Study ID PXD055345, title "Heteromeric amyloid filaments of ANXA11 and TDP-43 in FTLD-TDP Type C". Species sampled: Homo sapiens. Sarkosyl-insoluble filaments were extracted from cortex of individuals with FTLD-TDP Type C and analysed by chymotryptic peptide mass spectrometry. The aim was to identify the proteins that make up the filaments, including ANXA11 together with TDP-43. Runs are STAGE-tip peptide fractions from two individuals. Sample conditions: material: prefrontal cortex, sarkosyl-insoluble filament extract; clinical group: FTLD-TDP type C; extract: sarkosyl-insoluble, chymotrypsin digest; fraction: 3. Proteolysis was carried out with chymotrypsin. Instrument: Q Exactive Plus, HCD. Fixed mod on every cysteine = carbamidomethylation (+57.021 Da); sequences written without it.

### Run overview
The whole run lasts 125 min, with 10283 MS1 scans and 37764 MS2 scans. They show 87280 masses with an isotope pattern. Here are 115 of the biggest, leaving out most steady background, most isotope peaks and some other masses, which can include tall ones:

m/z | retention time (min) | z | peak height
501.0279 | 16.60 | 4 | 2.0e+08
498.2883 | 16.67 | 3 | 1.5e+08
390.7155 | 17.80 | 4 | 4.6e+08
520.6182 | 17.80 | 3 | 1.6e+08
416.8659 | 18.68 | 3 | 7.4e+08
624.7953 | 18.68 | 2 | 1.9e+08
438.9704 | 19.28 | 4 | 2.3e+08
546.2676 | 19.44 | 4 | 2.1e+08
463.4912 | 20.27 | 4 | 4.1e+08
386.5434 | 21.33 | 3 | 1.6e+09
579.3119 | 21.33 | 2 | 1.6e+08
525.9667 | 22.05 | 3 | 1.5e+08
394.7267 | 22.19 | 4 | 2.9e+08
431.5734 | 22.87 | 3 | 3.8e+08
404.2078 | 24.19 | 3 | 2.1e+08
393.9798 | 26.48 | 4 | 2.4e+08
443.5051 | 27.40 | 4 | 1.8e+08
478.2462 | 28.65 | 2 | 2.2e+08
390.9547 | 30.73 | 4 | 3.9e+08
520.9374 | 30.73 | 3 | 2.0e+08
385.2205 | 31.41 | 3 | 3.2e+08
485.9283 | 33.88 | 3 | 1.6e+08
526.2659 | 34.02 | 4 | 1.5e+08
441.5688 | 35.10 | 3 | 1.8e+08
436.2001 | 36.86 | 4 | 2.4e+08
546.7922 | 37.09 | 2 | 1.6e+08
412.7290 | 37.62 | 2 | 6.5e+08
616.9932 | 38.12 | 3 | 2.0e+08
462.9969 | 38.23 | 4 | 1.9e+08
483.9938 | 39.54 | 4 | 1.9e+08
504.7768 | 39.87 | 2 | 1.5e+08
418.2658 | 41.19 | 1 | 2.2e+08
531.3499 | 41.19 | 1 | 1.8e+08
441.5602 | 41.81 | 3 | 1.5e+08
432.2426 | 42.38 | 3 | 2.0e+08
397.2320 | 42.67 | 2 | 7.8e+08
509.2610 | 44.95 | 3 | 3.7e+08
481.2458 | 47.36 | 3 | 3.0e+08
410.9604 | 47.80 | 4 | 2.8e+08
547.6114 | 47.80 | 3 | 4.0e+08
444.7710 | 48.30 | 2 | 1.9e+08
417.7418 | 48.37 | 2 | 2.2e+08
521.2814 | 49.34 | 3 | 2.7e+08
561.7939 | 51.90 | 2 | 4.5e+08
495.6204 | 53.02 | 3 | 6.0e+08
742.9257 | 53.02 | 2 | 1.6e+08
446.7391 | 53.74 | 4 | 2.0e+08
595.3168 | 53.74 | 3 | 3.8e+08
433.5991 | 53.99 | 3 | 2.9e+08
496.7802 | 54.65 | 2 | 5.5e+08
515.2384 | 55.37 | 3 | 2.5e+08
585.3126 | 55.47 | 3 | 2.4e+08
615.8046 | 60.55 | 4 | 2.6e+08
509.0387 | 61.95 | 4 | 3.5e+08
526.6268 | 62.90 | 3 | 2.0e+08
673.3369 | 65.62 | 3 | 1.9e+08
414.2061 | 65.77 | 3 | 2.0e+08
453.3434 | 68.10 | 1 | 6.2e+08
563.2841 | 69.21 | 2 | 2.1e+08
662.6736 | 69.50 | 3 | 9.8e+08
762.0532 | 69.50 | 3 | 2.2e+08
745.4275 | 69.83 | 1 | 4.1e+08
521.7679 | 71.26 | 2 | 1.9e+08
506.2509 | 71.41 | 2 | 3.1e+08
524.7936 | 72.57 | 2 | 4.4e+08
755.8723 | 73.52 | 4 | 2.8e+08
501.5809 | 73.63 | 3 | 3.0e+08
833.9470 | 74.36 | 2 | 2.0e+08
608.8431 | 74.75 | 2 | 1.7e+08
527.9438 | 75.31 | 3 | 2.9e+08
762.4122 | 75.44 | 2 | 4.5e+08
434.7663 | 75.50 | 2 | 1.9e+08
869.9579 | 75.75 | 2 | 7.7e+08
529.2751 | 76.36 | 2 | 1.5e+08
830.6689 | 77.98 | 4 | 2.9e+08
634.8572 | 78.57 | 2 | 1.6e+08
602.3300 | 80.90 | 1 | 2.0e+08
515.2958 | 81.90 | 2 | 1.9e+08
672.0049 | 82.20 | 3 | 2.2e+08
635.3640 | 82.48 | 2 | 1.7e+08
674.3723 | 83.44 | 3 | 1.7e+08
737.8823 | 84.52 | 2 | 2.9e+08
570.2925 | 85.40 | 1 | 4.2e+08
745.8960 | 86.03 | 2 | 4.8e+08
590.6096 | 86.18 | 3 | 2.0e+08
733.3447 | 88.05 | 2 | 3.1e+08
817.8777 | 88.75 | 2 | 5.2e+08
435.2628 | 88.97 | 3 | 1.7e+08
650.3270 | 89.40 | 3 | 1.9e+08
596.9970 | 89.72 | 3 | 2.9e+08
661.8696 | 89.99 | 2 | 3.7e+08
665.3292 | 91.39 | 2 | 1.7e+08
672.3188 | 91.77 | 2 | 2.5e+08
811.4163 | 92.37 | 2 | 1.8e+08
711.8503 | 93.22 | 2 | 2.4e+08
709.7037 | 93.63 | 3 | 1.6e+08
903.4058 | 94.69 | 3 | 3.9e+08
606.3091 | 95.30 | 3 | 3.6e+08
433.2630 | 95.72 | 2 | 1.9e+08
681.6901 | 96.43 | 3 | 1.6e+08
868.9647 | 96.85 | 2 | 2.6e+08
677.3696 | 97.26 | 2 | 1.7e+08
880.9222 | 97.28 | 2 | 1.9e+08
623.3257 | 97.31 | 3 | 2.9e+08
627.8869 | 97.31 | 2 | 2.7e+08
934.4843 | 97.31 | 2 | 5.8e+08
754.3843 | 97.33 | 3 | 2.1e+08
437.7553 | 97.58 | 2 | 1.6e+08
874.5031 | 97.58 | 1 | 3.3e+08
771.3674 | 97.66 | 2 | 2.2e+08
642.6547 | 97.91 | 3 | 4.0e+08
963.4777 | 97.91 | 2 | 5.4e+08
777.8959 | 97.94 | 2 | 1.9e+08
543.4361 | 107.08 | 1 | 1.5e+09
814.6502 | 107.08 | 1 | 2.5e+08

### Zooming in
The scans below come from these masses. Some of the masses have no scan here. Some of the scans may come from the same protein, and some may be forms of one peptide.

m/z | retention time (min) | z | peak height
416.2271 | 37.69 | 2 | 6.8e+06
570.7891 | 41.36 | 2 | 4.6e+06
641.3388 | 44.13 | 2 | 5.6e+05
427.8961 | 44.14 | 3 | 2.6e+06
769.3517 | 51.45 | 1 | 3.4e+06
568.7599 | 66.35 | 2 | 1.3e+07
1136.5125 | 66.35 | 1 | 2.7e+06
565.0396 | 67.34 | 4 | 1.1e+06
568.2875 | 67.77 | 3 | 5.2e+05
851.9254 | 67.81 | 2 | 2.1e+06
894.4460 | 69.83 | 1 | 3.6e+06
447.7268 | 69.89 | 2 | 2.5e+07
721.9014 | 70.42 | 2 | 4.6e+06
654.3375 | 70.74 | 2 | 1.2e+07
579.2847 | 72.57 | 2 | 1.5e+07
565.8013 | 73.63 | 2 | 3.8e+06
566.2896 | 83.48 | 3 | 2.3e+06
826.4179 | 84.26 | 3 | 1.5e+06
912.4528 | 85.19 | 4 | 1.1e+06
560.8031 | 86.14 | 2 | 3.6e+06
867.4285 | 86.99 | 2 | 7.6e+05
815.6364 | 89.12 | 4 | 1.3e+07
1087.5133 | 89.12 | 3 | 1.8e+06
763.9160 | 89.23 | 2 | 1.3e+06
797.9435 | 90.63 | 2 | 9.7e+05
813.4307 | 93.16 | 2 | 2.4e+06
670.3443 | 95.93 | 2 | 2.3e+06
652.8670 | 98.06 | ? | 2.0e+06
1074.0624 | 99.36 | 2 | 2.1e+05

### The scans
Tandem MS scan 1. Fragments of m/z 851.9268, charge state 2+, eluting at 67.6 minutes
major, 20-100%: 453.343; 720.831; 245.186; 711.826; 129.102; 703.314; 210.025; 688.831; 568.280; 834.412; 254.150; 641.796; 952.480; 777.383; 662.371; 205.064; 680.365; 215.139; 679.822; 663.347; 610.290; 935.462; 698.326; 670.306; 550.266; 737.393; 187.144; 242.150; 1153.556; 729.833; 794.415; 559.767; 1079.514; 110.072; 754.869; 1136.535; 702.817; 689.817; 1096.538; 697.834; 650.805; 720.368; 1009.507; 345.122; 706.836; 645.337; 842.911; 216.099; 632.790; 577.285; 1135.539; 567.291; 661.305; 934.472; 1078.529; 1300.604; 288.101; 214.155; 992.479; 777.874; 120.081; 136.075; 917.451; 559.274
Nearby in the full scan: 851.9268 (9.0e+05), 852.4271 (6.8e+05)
First choice: QLTHSLGGGTGSGM[+15.9949]GTLL
ID confidence: 99%
Other contenders: none
What each peak is: 110.072 (imm(H)); 187.144 (int LT-CO); 205.064 (int GM[+15.9949]); 214.155 (a2); 215.139 (int LT); 216.099 (int GGT); 242.150 (b2); 245.186 (y2); 550.266 (b5-NH3); 567.291 (b5); 568.280 (b13-H2O++); 577.285 (b13++); 641.796 (b14-H2O++); 650.805 (b14++); 662.371 (b6-H2O); 663.347 (b6-NH3); 670.306 (b15-H2O++); 680.365 (b6); 720.368 (b7-NH3); 720.831 (b16-H2O++); 729.833 (b16++); 737.393 (b7); 777.383 (b8-NH3); 777.874 (b17-NH3++); 794.415 (b8); 834.412 (b9-NH3); 842.911 (parent-H2O++); 934.472 (b10-H2O); 935.462 (b10-NH3); 952.480 (b10); 992.479 (b11-NH3); 1009.507 (b11); 1078.529 (b12-H2O); 1079.514 (b12-NH3); 1096.538 (b12); 1135.539 (b13-H2O); 1136.535 (b13-NH3); 1153.556 (b13); 1300.604 (b14)

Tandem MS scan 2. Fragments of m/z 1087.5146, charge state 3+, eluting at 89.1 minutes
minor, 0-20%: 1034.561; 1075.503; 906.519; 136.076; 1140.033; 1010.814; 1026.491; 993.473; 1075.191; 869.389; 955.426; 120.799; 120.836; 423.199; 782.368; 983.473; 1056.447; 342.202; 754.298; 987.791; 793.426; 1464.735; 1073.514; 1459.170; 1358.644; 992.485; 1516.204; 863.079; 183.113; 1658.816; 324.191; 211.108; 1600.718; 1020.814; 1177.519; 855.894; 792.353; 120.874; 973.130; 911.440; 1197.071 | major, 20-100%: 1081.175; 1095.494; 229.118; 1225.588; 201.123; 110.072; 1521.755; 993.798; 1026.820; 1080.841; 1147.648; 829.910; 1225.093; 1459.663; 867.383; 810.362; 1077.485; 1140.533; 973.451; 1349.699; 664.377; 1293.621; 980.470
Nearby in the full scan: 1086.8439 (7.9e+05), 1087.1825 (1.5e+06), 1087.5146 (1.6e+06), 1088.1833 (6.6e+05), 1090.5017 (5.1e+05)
First choice: EVISDEHGIDPTGSYHGDSDLQLERINVY via the M+2 peak
ID confidence: 99%
Other contenders: none
What each peak is: 110.072 (imm(H)); 136.076 (imm(Y)); 201.123 (a2); 211.108 (b2-H2O); 229.118 (b2); 324.191 (b3-H2O); 342.202 (b3); 423.199 (int HGID); 664.377 (y5); 782.368 (a7); 792.353 (b7-H2O); 793.426 (y6); 810.362 (b7); 829.910 (y14++); 867.383 (b8); 869.389 (b16++); 911.440 (y15++); 955.426 (b18++); 980.470 (b9); 983.473 (y17++); 1010.814 (y27+++); 1034.561 (y8); 1056.447 (b20++); 1073.514 (y19-H2O++); 1077.485 (b10-H2O); 1080.841 (parent-H2O+++); 1081.175 (parent-NH3+++); 1095.494 (b10); 1140.033 (y20++); 1140.533 (y20++ isotope); 1147.648 (y9); 1225.093 (y22++); 1225.588 (y22++ isotope); 1349.699 (y11); 1459.170 (y26++); 1459.663 (y26++ isotope); 1464.735 (y12); 1521.755 (y13); 1600.718 (b15); 1658.816 (y14)

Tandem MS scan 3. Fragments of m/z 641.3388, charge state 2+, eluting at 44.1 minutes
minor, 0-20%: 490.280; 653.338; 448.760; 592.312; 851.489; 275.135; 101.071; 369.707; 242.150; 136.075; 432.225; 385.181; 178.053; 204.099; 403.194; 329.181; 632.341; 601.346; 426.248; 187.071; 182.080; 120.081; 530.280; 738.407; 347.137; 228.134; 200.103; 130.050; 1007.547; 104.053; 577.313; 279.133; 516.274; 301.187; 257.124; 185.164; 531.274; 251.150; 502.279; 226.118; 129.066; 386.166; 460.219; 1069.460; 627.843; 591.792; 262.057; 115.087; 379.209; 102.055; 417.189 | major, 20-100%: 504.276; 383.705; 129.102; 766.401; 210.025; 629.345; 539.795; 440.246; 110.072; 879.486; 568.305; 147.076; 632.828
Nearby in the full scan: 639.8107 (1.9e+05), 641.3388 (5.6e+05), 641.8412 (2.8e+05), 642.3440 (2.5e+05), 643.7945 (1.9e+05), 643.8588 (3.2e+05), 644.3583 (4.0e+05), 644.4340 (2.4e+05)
First choice: MREIVHIQAGQ
ID confidence: 50%
Other contenders: MREIVHLQAGQ (confidence 50%)
What each peak is (best match): 101.071 (imm(Q)); 102.055 (imm(E)); 104.053 (imm(M)); 110.072 (imm(H)); 129.066 (y1-H2O); 130.050 (y1-NH3); 147.076 (y1); 187.071 (y2-NH3); 200.103 (int QA); 204.099 (y2); 242.150 (int IQ); 251.150 (int HI); 257.124 (y3-H2O); 275.135 (y3); 379.209 (int HIQ); 383.705 (b6++); 385.181 (y4-H2O); 386.166 (y4-NH3); 403.194 (y4); 417.189 (b3); 440.246 (b7++); 502.279 (a4); 504.276 (b8++); 516.274 (y5); 530.280 (b4); 539.795 (b9++); 568.305 (b10++); 601.346 (a5); 629.345 (b5); 632.341 (parent-H2O++); 632.828 (parent-NH3++); 653.338 (y6); 738.407 (a6); 766.401 (b6); 851.489 (a7); 879.486 (b7); 1007.547 (b8)

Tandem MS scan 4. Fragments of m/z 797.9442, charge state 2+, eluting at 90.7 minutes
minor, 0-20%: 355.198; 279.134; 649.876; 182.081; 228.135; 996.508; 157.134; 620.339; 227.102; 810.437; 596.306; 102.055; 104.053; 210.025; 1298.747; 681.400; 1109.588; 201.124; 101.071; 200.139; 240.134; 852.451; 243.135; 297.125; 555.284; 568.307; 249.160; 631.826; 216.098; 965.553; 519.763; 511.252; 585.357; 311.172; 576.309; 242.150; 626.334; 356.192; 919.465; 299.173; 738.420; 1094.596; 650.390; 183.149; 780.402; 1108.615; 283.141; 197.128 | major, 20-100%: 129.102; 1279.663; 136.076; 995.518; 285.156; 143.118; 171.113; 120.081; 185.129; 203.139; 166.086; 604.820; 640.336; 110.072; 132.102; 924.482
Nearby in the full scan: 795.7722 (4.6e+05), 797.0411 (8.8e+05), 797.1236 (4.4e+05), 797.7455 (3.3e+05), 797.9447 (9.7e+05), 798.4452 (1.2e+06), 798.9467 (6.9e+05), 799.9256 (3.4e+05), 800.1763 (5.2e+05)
First choice: GLNPEKVNIEGGAIAL
ID confidence: 99%
Other contenders: none
What each peak is: 102.055 (imm(E)); 132.102 (y1); 143.118 (a2); 171.113 (b2); 185.129 (y2-H2O); 203.139 (y2); 242.150 (int GAI); 285.156 (b3); 299.173 (int GGAI); 355.198 (int PEK); 511.252 (b5); 568.307 (int PEKVN); 576.309 (b11++); 596.306 (b12-NH3++); 604.820 (b12++); 631.826 (b13-NH3++); 640.336 (b13++); 738.420 (b7); 852.451 (b8); 965.553 (b9); 1094.596 (b10); 1279.663 (b13)

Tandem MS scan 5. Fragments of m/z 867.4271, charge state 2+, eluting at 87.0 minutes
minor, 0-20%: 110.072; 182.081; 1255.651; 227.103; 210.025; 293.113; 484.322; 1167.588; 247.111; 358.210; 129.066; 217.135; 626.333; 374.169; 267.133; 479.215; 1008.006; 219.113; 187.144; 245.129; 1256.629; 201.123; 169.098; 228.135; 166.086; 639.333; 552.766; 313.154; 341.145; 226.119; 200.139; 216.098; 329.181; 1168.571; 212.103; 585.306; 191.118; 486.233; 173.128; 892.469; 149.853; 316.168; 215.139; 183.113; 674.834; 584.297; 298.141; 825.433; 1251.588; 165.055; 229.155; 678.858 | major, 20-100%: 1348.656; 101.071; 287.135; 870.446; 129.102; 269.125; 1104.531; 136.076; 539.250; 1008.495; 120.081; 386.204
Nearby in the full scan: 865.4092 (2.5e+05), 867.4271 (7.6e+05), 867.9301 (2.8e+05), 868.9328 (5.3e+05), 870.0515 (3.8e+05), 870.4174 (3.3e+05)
First choice: ASQVPFPSRLGDPAEY
ID confidence: 90%
Other contenders: none
What each peak is: 101.071 (imm(Q)); 120.081 (imm(F)); 136.076 (imm(Y)); 182.081 (y1); 269.125 (b3-H2O); 287.135 (b3); 293.113 (y2-H2O); 298.141 (int PAE); 341.145 (int GDPA); 358.210 (a4); 386.204 (b4); 479.215 (y4); 552.766 (y10++); 674.834 (y12++); 1104.531 (y10); 1251.588 (y11); 1255.651 (b12); 1348.656 (y12)

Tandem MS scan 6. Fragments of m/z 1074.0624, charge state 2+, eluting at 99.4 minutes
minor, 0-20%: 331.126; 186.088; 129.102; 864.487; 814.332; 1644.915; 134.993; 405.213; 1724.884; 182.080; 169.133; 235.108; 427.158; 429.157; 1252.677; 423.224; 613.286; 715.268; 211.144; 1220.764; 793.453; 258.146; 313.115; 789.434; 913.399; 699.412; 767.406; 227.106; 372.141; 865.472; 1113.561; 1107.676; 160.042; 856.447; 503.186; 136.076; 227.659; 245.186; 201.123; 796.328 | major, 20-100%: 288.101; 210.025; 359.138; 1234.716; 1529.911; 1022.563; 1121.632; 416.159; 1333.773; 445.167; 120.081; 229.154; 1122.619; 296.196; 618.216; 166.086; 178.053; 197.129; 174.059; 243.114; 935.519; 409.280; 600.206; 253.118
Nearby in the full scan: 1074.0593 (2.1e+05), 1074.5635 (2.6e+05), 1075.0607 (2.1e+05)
First choice: [+42.0106]-MNAGSDPVVIVSAARTIIGSF
ID confidence: 99%
Other contenders: none
What each peak is: 120.081 (imm(F)); 166.086 (y1); 169.133 (int PV-CO); 174.059 (b1); 186.088 (int NA); 197.129 (int PV); 235.108 (y2-H2O); 253.118 (y2); 258.146 (int VSA); 288.101 (b2); 296.196 (int PVV); 331.126 (int AGSD); 359.138 (b3); 405.213 (y4-H2O); 409.280 (int PVVI); 416.159 (b4); 423.224 (y4); 503.186 (b5); 600.206 (b6-H2O); 618.216 (b6); 715.268 (b7); 793.453 (y7); 796.328 (b8-H2O); 814.332 (b8); 864.487 (y8); 913.399 (b9); 935.519 (y9); 1022.563 (y10); 1121.632 (y11); 1234.716 (y12); 1333.773 (y13); 1529.911 (y15); 1644.915 (y16); 1724.884 (b17)

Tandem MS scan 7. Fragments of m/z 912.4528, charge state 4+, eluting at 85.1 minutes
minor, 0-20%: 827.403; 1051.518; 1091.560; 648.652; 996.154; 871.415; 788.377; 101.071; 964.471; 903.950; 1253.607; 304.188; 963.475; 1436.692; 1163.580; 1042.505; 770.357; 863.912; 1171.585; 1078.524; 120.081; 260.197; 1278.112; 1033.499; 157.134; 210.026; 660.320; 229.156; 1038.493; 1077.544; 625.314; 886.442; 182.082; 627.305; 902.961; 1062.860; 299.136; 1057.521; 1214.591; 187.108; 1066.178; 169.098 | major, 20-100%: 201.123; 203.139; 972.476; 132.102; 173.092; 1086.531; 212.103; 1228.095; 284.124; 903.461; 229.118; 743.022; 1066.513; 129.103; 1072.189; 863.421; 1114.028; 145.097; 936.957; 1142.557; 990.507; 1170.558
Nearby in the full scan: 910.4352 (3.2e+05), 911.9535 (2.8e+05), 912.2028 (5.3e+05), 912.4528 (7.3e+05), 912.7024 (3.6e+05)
First choice: DLPNSGGEAQAKKLGNNCVFAPADVTSEKDVQTAL via the M+2 peak
ID confidence: 90%
Other contenders: none
What each peak is: 101.071 (imm(Q)); 120.081 (imm(F)); 132.102 (y1); 201.123 (a2); 203.139 (y2); 229.118 (b2); 284.124 (int PAD); 299.136 (int PNS); 304.188 (y3); 886.442 (y8-NH3); 990.507 (y9); 1042.505 (b20-NH3++); 1086.531 (b21++); 1091.560 (y10); 1170.558 (b23++); 1228.095 (b24++)

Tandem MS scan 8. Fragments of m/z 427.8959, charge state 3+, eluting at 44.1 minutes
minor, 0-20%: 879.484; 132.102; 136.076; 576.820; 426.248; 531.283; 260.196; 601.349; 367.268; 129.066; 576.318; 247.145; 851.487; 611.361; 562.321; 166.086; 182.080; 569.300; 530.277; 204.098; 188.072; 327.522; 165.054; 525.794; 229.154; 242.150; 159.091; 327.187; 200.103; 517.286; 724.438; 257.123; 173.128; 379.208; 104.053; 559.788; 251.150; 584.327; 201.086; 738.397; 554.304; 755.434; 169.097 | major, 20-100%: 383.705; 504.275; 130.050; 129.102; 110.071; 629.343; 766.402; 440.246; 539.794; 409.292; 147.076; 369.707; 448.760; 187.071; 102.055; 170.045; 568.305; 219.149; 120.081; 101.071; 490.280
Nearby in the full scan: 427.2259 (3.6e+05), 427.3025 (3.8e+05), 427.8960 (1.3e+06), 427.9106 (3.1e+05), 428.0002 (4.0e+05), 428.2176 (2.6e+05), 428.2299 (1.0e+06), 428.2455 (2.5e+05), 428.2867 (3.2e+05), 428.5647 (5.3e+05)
First choice: MREIVHIQAGQ
ID confidence: 50%
Other contenders: MREIVHLQAGQ (confidence 50%)
What each peak is (best match): 101.071 (imm(Q)); 102.055 (imm(E)); 104.053 (imm(M)); 110.071 (imm(H)); 129.066 (y1-H2O); 130.050 (y1-NH3); 147.076 (y1); 187.071 (y2-NH3); 200.103 (int QA); 204.098 (y2); 242.150 (int IQ); 251.150 (int HI); 257.123 (y3-H2O); 379.208 (int HIQ); 383.705 (b6++); 440.246 (b7++); 504.275 (b8++); 530.277 (b4); 531.283 (b9-NH3++); 539.794 (b9++); 559.788 (b10-NH3++); 568.305 (b10++); 601.349 (a5); 629.343 (b5); 766.402 (b6); 851.487 (a7); 879.484 (b7)

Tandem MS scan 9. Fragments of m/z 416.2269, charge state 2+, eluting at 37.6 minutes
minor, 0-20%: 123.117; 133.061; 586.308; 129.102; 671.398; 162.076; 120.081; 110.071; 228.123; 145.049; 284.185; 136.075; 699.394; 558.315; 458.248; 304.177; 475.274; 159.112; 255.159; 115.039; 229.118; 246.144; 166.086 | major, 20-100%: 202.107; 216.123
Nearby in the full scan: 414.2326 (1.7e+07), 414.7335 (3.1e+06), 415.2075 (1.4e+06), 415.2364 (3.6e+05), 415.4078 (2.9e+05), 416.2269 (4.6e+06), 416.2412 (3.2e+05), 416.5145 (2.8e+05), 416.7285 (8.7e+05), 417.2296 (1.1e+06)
First choice: RFPGQLN
ID confidence: 85%
Other contenders: none
What each peak is: 120.081 (imm(F)); 133.061 (y1); 229.118 (y2-NH3); 246.144 (y2); 304.177 (b2); 458.248 (b4); 558.315 (a5); 586.308 (b5); 671.398 (a6); 699.394 (b6)

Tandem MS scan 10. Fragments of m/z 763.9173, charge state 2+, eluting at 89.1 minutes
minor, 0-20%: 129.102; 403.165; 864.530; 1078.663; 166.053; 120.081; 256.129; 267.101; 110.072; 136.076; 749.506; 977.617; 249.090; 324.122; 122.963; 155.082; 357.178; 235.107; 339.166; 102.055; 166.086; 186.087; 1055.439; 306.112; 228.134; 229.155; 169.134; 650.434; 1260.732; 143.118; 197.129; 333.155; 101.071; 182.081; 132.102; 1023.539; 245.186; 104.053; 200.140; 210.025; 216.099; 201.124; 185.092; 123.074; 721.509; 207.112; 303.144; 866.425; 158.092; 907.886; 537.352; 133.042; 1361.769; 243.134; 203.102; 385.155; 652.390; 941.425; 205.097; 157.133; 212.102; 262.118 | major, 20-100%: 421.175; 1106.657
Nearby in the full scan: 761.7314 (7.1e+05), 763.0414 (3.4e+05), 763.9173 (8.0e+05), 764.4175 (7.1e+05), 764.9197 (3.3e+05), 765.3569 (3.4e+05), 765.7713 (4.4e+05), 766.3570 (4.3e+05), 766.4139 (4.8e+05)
First choice: VPRAILVDLEPGTM[+15.9949]
ID confidence: 99%
Other contenders: none
What each peak is: 102.055 (imm(E)); 104.053 (imm(M)); 155.082 (int PG); 166.053 (y1); 169.134 (a2); 197.129 (b2); 203.102 (y2-CH4SO); 243.134 (int LE); 249.090 (y2-H2O); 256.129 (int PGT); 267.101 (y2); 306.112 (y3-H2O); 324.122 (y3); 357.178 (y4-CH4SO); 403.165 (y4-H2O); 421.175 (y4); 537.352 (b5); 650.434 (b6); 721.509 (a7); 749.506 (b7); 864.530 (b8); 977.617 (b9); 1078.663 (a10); 1106.657 (b10); 1260.732 (b12); 1361.769 (b13)

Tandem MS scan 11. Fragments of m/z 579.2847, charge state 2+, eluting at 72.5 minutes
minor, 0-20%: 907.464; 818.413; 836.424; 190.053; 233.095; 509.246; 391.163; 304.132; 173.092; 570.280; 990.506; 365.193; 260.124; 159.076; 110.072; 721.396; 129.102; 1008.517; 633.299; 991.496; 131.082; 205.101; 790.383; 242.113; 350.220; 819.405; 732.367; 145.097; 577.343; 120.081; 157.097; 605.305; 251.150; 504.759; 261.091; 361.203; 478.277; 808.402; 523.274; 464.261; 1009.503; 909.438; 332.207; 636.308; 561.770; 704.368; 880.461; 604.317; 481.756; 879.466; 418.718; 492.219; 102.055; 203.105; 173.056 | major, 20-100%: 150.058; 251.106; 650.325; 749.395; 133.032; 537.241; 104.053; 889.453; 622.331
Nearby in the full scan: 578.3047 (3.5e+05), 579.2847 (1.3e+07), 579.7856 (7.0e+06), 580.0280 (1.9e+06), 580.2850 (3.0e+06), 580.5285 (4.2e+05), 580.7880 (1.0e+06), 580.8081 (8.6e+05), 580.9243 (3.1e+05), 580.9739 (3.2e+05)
First choice: GDLNHLVSATM
ID confidence: 99%
Other contenders: none
What each peak is: 104.053 (imm(M)); 110.072 (imm(H)); 131.082 (int SA-CO); 145.097 (int AT-CO); 150.058 (y1); 159.076 (int SA); 173.056 (b2); 173.092 (int AT); 233.095 (y2-H2O); 242.113 (int SAT-H2O); 251.106 (y2); 251.150 (int HL); 260.124 (int SAT); 304.132 (y3-H2O); 350.220 (int HLV); 365.193 (int LNH); 391.163 (y4-H2O); 418.718 (b8++); 464.261 (int NHLV); 478.277 (int LNHL); 504.759 (b10++); 509.246 (a5); 537.241 (b5); 570.280 (parent-H2O++); 622.331 (a6); 633.299 (b6-NH3); 650.325 (b6); 721.396 (a7); 732.367 (b7-NH3); 749.395 (b7); 818.413 (b8-H2O); 819.405 (b8-NH3); 836.424 (b8); 879.466 (a9); 880.461 (a9 isotope); 889.453 (b9-H2O); 907.464 (b9); 990.506 (b10-H2O); 1008.517 (b10)

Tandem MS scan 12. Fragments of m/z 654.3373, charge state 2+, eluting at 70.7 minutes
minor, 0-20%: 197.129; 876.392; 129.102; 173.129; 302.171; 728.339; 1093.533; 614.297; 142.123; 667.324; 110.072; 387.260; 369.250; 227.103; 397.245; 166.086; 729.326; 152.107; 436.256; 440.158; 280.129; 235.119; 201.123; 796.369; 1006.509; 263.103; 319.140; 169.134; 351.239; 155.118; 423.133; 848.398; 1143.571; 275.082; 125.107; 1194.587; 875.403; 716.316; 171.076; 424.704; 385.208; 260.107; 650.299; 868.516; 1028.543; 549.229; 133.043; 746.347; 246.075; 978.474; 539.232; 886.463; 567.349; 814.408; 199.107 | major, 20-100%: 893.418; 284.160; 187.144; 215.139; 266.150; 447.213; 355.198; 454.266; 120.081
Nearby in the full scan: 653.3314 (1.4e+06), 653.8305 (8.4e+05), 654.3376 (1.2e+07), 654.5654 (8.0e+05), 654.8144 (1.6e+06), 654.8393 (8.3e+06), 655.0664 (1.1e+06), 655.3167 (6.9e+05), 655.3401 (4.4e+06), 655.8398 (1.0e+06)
First choice: LTSLPEKVCNF
ID confidence: 99%
Other contenders: none
What each peak is: 120.081 (imm(F)); 133.043 (imm(C(cam))); 166.086 (y1); 173.129 (int SL-CO); 187.144 (a2); 197.129 (b2-H2O); 199.107 (int PE-CO); 201.123 (int SL); 215.139 (b2); 227.103 (int PE); 260.107 (int VC); 263.103 (y2-NH3); 275.082 (int CN); 280.129 (y2); 284.160 (b3-H2O); 302.171 (b3); 355.198 (int PEK); 397.245 (b4-H2O); 423.133 (y3-NH3); 440.158 (y3); 447.213 (y7++); 454.266 (int PEKV); 539.232 (y4); 614.297 (int PEKVC); 650.299 (y5-NH3); 667.324 (y5); 728.339 (int PEKVCN); 796.369 (y6); 868.516 (b8); 875.403 (y7-H2O); 876.392 (y7-NH3); 893.418 (y7); 1006.509 (y8); 1028.543 (b9); 1093.533 (y9); 1194.587 (y10)

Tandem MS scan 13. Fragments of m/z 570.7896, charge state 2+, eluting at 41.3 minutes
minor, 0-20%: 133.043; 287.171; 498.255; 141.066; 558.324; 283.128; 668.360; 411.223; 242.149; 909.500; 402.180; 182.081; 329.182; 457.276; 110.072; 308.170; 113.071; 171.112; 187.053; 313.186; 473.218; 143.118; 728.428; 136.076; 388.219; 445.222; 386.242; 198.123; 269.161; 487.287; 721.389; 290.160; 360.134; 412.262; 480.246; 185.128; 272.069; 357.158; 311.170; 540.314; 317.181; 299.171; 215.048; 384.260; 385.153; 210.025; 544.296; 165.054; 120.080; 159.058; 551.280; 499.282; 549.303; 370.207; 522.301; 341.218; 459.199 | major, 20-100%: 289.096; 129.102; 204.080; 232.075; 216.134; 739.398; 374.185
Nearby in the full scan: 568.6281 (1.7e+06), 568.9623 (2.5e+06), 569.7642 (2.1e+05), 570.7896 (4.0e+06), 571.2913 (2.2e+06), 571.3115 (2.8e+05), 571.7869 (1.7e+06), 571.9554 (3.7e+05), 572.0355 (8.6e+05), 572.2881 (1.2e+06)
First choice: CAGIAVASKTY
ID confidence: 99%
Other contenders: none
What each peak is: 133.043 (a1); 136.076 (imm(Y)); 143.118 (int GI-CO); 171.112 (int GI); 182.081 (y1); 185.128 (int IA); 198.123 (int SK-H2O); 204.080 (a2); 216.134 (int SK); 232.075 (b2); 242.149 (int AGI); 269.161 (int ASK-H2O); 283.128 (y2); 287.171 (int ASK); 289.096 (b3); 299.171 (int SKT-H2O); 313.186 (int AGIA); 317.181 (int SKT); 329.182 (int AVAS); 341.218 (int GIAV); 370.207 (y7++); 374.185 (a4); 386.242 (int VASK); 388.219 (int ASKT); 402.180 (b4); 411.223 (y3); 445.222 (a5); 473.218 (b5); 480.246 (y4-H2O); 498.255 (y4); 551.280 (y5-H2O); 668.360 (y6); 721.389 (y7-H2O); 739.398 (y7); 909.500 (y9)

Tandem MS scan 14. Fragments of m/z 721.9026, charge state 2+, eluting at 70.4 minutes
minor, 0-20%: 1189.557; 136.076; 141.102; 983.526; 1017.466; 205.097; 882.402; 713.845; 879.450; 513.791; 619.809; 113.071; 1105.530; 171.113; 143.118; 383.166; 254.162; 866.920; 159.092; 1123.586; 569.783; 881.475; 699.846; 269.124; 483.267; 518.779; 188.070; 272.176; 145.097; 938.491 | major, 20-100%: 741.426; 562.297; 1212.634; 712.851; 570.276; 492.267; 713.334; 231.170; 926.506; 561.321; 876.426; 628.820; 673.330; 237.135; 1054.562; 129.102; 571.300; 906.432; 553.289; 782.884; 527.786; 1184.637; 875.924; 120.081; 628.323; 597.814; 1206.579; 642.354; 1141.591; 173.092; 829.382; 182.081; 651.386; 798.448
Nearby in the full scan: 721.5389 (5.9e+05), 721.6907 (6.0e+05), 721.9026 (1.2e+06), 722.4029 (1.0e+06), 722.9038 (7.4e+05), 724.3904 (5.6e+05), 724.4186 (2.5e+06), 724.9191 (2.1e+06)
First choice: ATAERLVGQGASAVL
ID confidence: 99%
Other contenders: none
What each peak is: 143.118 (int AV-CO); 145.097 (a2); 171.113 (int AV); 173.092 (b2); 231.170 (y2); 483.267 (b10-H2O++); 492.267 (b10++); 518.779 (b11-H2O++); 527.786 (b11++); 562.297 (b12-H2O++); 571.300 (b12++); 597.814 (b13-H2O++); 642.354 (b6); 741.426 (b7); 798.448 (b8); 926.506 (b9); 983.526 (b10); 1054.562 (b11); 1123.586 (b12-H2O); 1141.591 (b12); 1184.637 (a13); 1212.634 (b13)

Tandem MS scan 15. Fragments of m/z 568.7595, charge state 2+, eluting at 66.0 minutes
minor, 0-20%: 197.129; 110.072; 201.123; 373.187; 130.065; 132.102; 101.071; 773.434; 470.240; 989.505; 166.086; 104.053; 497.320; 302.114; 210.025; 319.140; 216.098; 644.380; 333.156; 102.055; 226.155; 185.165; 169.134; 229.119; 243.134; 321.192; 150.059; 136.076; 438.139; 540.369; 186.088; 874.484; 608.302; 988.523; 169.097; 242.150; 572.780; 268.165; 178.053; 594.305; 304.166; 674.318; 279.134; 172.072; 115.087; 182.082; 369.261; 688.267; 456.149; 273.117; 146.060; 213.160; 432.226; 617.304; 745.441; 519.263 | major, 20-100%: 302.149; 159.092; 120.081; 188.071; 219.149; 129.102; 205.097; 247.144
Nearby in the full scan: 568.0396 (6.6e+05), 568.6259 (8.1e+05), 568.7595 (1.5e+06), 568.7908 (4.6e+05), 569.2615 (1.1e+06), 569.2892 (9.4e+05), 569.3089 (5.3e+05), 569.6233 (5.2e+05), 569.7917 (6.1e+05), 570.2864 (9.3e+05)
First choice: VFGQSGAGNNW
ID confidence: 99%
Other contenders: none
What each peak is: 101.071 (imm(Q)); 120.081 (imm(F)); 159.092 (imm(W)); 186.088 (int GAG); 205.097 (y1); 216.098 (int SGA); 219.149 (a2); 247.144 (b2); 302.114 (y2-NH3); 304.166 (b3); 319.140 (y2); 333.156 (int FGQ); 432.226 (b4); 519.263 (b5); 688.267 (y7-NH3)

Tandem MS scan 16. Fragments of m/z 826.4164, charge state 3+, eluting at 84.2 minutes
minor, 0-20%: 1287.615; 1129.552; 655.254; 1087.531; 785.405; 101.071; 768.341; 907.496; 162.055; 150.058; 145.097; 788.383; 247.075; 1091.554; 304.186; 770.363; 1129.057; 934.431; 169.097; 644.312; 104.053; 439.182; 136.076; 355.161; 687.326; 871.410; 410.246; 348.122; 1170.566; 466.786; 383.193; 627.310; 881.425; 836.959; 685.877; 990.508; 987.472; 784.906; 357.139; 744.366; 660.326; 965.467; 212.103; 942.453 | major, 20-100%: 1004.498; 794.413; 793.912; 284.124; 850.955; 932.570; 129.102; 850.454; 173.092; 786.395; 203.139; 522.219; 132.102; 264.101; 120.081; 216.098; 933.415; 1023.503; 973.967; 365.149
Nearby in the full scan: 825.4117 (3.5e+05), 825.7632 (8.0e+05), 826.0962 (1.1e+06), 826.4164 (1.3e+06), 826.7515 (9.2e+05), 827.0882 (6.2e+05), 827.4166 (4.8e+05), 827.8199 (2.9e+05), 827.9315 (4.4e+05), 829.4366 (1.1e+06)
First choice: KLGNNCVFAPADVTSEKDVQTAL
ID confidence: 99%
Other contenders: none
What each peak is: 101.071 (imm(Q)); 120.081 (imm(F)); 132.102 (y1); 203.139 (y2); 284.124 (int PAD); 304.186 (y3); 355.161 (int APAD); 383.193 (int PADV); 644.312 (b12++); 687.326 (b6); 744.366 (b14++); 786.395 (b7); 973.967 (b18++); 987.472 (b9-NH3); 990.508 (y9); 1004.498 (b9); 1023.503 (b19++); 1087.531 (b20++); 1091.554 (y10); 1129.057 (b21-H2O++); 1129.552 (b21-NH3++); 1287.615 (b12)

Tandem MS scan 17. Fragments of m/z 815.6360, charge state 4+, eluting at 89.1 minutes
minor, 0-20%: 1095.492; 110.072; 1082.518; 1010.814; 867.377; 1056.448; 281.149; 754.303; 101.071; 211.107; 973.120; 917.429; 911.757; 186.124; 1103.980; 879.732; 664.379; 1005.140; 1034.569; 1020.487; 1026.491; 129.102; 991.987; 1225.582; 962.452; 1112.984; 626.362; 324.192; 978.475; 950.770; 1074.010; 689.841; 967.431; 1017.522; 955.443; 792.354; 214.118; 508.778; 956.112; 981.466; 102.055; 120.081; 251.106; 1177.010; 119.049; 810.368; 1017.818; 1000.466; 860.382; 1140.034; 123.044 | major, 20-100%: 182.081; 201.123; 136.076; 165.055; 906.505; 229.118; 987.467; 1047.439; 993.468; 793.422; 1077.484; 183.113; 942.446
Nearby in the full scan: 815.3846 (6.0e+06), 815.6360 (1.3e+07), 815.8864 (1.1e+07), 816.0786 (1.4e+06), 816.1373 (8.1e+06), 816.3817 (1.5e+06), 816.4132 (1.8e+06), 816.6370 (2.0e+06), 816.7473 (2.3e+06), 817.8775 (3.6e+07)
First choice: EVISDEHGIDPTGSYHGDSDLQLERINVY via the M+1 peak
ID confidence: 99%
Other contenders: none
What each peak is: 101.071 (imm(Q)); 102.055 (a1); 110.072 (imm(H)); 136.076 (imm(Y)); 182.081 (y1); 186.124 (int NV-CO); 201.123 (a2); 211.107 (b2-H2O); 214.118 (int NV); 229.118 (b2); 281.149 (y2); 324.192 (b3-H2O); 508.778 (y8-H2O++); 664.379 (y5); 792.354 (b7-H2O); 793.422 (y6); 810.368 (b7); 860.382 (b16-H2O++); 867.377 (b8); 906.505 (y7); 955.443 (b26+++); 962.452 (b9-H2O); 973.120 (y26+++); 993.468 (b27+++); 1010.814 (y27+++); 1017.522 (y8-NH3); 1026.491 (b28+++); 1034.569 (y8); 1047.439 (b20-H2O++); 1056.448 (b20++); 1074.010 (y19-NH3++); 1077.484 (b10-H2O); 1082.518 (y19++); 1095.492 (b10); 1103.980 (b21-H2O++); 1112.984 (b21++); 1140.034 (y20++); 1177.010 (b22++)

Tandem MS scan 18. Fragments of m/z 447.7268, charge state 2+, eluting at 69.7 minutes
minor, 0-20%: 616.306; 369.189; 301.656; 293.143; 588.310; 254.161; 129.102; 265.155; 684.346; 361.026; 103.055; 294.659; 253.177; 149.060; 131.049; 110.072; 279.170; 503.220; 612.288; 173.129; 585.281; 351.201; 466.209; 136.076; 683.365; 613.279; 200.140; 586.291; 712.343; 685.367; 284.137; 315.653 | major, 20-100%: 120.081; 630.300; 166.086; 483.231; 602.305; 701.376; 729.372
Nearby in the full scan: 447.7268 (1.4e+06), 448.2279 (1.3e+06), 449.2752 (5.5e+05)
First choice: RPDNFVF
ID confidence: 99%
Other contenders: none
What each peak is: 120.081 (imm(F)); 166.086 (y1); 254.161 (b2); 265.155 (y2); 315.653 (b5++); 369.189 (b3); 466.209 (b4-NH3); 483.231 (b4); 602.305 (a5); 612.288 (b5-H2O); 613.279 (b5-NH3); 630.300 (b5); 701.376 (a6); 712.343 (b6-NH3); 729.372 (b6)

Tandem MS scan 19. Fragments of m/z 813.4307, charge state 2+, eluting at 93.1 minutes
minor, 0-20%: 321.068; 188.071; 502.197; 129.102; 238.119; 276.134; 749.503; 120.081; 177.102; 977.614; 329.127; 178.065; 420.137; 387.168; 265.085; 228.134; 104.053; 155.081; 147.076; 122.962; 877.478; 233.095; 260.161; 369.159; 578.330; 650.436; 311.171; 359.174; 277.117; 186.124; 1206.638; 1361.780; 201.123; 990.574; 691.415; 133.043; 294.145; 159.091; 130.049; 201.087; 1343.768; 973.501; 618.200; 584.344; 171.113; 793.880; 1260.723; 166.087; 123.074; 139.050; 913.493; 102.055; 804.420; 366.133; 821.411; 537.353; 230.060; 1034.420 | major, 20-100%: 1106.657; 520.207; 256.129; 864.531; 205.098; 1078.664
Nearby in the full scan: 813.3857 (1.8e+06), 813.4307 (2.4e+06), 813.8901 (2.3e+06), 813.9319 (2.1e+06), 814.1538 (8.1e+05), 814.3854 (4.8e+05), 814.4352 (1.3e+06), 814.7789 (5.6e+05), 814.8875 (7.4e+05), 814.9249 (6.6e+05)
Compared with scan 10, the neutral mass is about 99.03 Da heavier. Recurring here: scan 10's b5, b6, b7, b8, b9, b10, b12 and b13. Shifted by that mass: scan 10's y1 to 265.085 (y2 here), y2 to 366.133 (y3 here), y4 to 520.207 (y5 here).
First choice: VPRAILVDLEPGTMD
ID confidence: 99%
Other contenders: none
What each peak is: 102.055 (imm(E)); 104.053 (imm(M)); 155.081 (int PG); 233.095 (int TM); 238.119 (int PGT-H2O); 256.129 (int PGT); 265.085 (y2); 366.133 (y3); 387.168 (int PGTM); 502.197 (y5-H2O); 520.207 (y5); 537.353 (b5); 650.436 (b6); 749.503 (b7); 804.420 (parent-H2O++); 864.531 (b8); 977.614 (b9); 1078.664 (a10); 1106.657 (b10); 1260.723 (b12); 1343.768 (b13-H2O); 1361.780 (b13)

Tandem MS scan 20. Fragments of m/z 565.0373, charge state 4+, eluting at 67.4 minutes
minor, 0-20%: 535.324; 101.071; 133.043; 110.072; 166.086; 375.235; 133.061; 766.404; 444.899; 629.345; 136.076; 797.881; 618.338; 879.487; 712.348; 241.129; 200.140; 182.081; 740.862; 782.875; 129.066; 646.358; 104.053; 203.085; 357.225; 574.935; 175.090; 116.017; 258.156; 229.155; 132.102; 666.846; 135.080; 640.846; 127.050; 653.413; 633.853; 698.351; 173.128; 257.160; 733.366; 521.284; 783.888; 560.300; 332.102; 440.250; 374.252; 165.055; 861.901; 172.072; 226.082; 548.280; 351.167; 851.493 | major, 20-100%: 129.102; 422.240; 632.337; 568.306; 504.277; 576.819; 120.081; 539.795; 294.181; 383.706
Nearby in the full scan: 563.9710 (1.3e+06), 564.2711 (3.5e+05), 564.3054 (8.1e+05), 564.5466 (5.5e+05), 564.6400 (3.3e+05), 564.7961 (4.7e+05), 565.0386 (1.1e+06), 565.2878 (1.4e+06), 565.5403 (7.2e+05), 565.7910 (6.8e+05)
First choice: MREIVHIQAGQCGNQIGAKF
ID confidence: 50%
Other contenders: MREIVHLQAGQCGNQIGAKF (confidence 50%)
What each peak is (best match): 101.071 (imm(Q)); 104.053 (imm(M)); 110.072 (imm(H)); 120.081 (imm(F)); 129.066 (int AG); 133.043 (imm(C(cam))); 166.086 (y1); 172.072 (int GN); 200.140 (int AK); 257.160 (int GAK); 294.181 (y2); 332.102 (int CGN); 383.706 (b6++); 422.240 (y4); 440.250 (b7++); 504.277 (b8++); 535.324 (y5); 539.795 (b9++); 568.306 (b10++); 629.345 (b5); 632.337 (b11++); 646.358 (y6-NH3); 712.348 (b12++); 740.862 (b13++); 766.404 (b6); 797.881 (b14++); 851.493 (a7); 879.487 (b7)

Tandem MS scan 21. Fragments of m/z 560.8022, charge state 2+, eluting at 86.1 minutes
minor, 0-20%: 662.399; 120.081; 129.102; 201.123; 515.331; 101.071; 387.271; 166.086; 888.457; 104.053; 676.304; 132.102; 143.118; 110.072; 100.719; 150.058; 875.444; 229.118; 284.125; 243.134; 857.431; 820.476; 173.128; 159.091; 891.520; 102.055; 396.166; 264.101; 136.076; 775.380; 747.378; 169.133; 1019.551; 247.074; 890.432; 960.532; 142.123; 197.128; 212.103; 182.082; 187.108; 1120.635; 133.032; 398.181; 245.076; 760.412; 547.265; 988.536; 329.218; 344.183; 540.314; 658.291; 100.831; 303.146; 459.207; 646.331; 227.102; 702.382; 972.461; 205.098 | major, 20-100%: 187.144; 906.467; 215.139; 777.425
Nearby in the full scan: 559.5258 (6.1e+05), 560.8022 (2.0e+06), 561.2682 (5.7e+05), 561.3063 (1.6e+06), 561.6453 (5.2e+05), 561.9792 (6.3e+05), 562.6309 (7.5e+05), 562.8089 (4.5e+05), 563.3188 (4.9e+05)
First choice: TLEDFQRVL
ID confidence: 99%
Other contenders: none
What each peak is: 101.071 (imm(Q)); 102.055 (imm(E)); 120.081 (imm(F)); 132.102 (y1); 187.144 (a2); 197.128 (b2-H2O); 215.139 (b2); 243.134 (int LE); 245.076 (int ED); 344.183 (b3); 387.271 (y3); 459.207 (b4); 515.331 (y4); 547.265 (int DFQR); 662.399 (y5); 777.425 (y6); 888.457 (y7-H2O); 890.432 (b7); 906.467 (y7); 1019.551 (y8)

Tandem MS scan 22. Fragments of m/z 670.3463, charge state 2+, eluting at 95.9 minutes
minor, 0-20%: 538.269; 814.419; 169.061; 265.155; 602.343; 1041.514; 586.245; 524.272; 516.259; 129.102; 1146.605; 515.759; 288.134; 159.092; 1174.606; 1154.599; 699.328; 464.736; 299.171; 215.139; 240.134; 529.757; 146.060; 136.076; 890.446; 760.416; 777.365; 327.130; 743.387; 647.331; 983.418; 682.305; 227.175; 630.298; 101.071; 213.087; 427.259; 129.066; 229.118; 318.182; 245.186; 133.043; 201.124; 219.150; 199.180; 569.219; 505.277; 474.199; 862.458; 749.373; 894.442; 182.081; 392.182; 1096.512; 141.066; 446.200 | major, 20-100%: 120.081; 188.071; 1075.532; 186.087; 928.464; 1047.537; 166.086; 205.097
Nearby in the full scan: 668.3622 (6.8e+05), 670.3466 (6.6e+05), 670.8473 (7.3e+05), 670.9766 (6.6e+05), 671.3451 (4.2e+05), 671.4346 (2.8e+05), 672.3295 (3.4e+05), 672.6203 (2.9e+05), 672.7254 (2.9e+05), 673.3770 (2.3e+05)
Compared with scan 18, this peptide measures about 445.24 Da heavier. Recurring here: that scan's y1 and y2. Moved by the same mass, divided by the ion's charge: scan 18's b3 to 814.419 (b7 here), b4 to 928.464 (b8 here), b5 to 1075.532 (b9 here), b5++ to 538.269 (b9++ here), b6 to 1174.606 (b10 here).
First choice: GQIFRPDNFVF
ID confidence: 99%
Other contenders: none
What each peak is: 101.071 (imm(Q)); 120.081 (imm(F)); 166.086 (y1); 169.061 (b2-NH3); 186.087 (b2); 213.087 (int PD); 265.155 (y2); 299.171 (b3); 327.130 (int PDN); 464.736 (b8++); 474.199 (int PDNF); 516.259 (int FRPD); 529.757 (b9-NH3++); 538.269 (b9++); 602.343 (b5); 814.419 (b7); 894.442 (y7); 928.464 (b8); 1041.514 (y8); 1047.537 (a9); 1075.532 (b9); 1146.605 (a10); 1154.599 (y9); 1174.606 (b10)

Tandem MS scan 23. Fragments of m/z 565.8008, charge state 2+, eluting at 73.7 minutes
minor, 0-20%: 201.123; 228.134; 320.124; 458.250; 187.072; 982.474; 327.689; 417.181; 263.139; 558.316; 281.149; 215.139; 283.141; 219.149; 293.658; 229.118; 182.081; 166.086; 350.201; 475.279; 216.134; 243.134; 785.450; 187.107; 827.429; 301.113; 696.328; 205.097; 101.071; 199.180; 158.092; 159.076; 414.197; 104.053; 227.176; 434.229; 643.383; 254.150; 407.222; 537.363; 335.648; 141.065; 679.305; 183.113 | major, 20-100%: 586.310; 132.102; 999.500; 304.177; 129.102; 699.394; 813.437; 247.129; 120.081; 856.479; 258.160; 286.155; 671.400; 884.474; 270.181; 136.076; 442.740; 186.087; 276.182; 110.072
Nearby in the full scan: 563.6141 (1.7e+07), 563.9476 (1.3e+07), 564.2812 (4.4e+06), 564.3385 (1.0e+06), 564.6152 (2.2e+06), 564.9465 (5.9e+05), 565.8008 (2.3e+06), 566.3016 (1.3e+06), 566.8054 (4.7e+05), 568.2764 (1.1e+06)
Against scan 9, the neutral mass is about 299.15 Da heavier. Recurring here: that scan's b2, b4, b5 and b6.
First choice: RFPGQLNADL
ID confidence: 99%
Other contenders: none
What each peak is: 101.071 (imm(Q)); 120.081 (imm(F)); 132.102 (y1); 158.092 (int GQ-CO); 159.076 (int AD-CO); 186.087 (int GQ); 187.072 (int AD); 228.134 (int LN); 229.118 (y2-H2O); 247.129 (y2); 276.182 (a2); 283.141 (int PGQ); 293.658 (b5++); 301.113 (int NAD); 304.177 (b2); 350.201 (b6++); 407.222 (b7++); 414.197 (y4-H2O); 434.229 (b8-NH3++); 442.740 (b8++); 458.250 (b4); 558.316 (a5); 586.310 (b5); 671.400 (a6); 699.394 (b6); 813.437 (b7); 827.429 (y8); 856.479 (a8); 884.474 (b8); 982.474 (b9-NH3); 999.500 (b9)

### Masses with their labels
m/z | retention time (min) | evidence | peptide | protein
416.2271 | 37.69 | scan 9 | RFPGQLN | TUBB2A (or a close relative)
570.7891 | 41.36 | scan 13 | CAGIAVASKTY | HSD17B10
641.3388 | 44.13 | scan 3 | MREIVHIQAGQ (I or L uncertain) | TUBB2A (or a close relative)
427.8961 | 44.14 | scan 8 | MREIVHIQAGQ (I or L uncertain) | TUBB2A (or a close relative)
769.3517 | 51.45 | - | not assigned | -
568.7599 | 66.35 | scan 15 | VFGQSGAGNNW | TUBB2A (or a close relative)
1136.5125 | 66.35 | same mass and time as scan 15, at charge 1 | VFGQSGAGNNW | TUBB2A (or a close relative)
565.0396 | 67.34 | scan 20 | MREIVHIQAGQCGNQIGAKF (I or L uncertain) | TUBB2A (or a close relative)
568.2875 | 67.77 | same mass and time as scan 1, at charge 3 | QLTHSLGGGTGSGM[+15.9949]GTLL | TUBB2A (or a close relative)
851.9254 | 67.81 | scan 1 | QLTHSLGGGTGSGM[+15.9949]GTLL | TUBB2A (or a close relative)
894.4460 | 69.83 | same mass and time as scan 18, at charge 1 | RPDNFVF | TUBB2A (or a close relative)
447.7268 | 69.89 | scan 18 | RPDNFVF | TUBB2A (or a close relative)
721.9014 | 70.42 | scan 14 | ATAERLVGQGASAVL | HSD17B10
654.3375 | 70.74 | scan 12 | LTSLPEKVCNF | HSD17B10
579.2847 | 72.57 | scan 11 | GDLNHLVSATM | TUBB2A (or a close relative)
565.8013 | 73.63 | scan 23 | RFPGQLNADL | TUBB2A (or a close relative)
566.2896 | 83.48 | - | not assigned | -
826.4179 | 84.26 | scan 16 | KLGNNCVFAPADVTSEKDVQTAL | HSD17B10
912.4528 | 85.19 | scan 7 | DLPNSGGEAQAKKLGNNCVFAPADVTSEKDVQTAL via the M+2 peak | HSD17B10
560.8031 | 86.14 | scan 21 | TLEDFQRVL | HSD17B10
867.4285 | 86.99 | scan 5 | ASQVPFPSRLGDPAEY | HSD17B10
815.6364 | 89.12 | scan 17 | EVISDEHGIDPTGSYHGDSDLQLERINVY via the M+1 peak | TUBB2A (or a close relative)
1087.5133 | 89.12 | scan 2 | EVISDEHGIDPTGSYHGDSDLQLERINVY via the M+2 peak | TUBB2A (or a close relative)
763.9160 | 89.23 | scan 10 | VPRAILVDLEPGTM[+15.9949] | TUBB2A (or a close relative)
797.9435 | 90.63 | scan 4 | GLNPEKVNIEGGAIAL | ACAT2
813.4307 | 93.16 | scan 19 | VPRAILVDLEPGTMD | TUBB2A (or a close relative)
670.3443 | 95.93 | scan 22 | GQIFRPDNFVF | TUBB2A (or a close relative)
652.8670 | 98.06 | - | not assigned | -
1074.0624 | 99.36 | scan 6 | [+42.0106]-MNAGSDPVVIVSAARTIIGSF | ACAT2

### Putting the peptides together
- Scans 1, 2, 3, 8, 9, 10, 11, 15, 17, 18, 19, 20, 22 and 23: 12 peptides of Tubulin beta-2A chain (TUBB2A, Q13885). These scans cover residues 1-20, 22-50, 60-74, 82-101, 134-151, 223-233 and 241-250 of its 445 residues. Each could also come from a close relative.
- Scans 4 and 6: 2 peptides of Acetyl-CoA acetyltransferase, cytosolic (ACAT2, Q9BWD1). These scans cover residues 1-21 and 336-351 of its 397 residues.
- Scans 5, 7, 12, 13, 14, 16 and 21: 7 peptides of 3-hydroxyacyl-CoA dehydrogenase type-2 (HSD17B10, Q99714). These scans cover residues 25-39, 41-75, 91-101, 110-118, 206-216 and 218-233 of its 261 residues.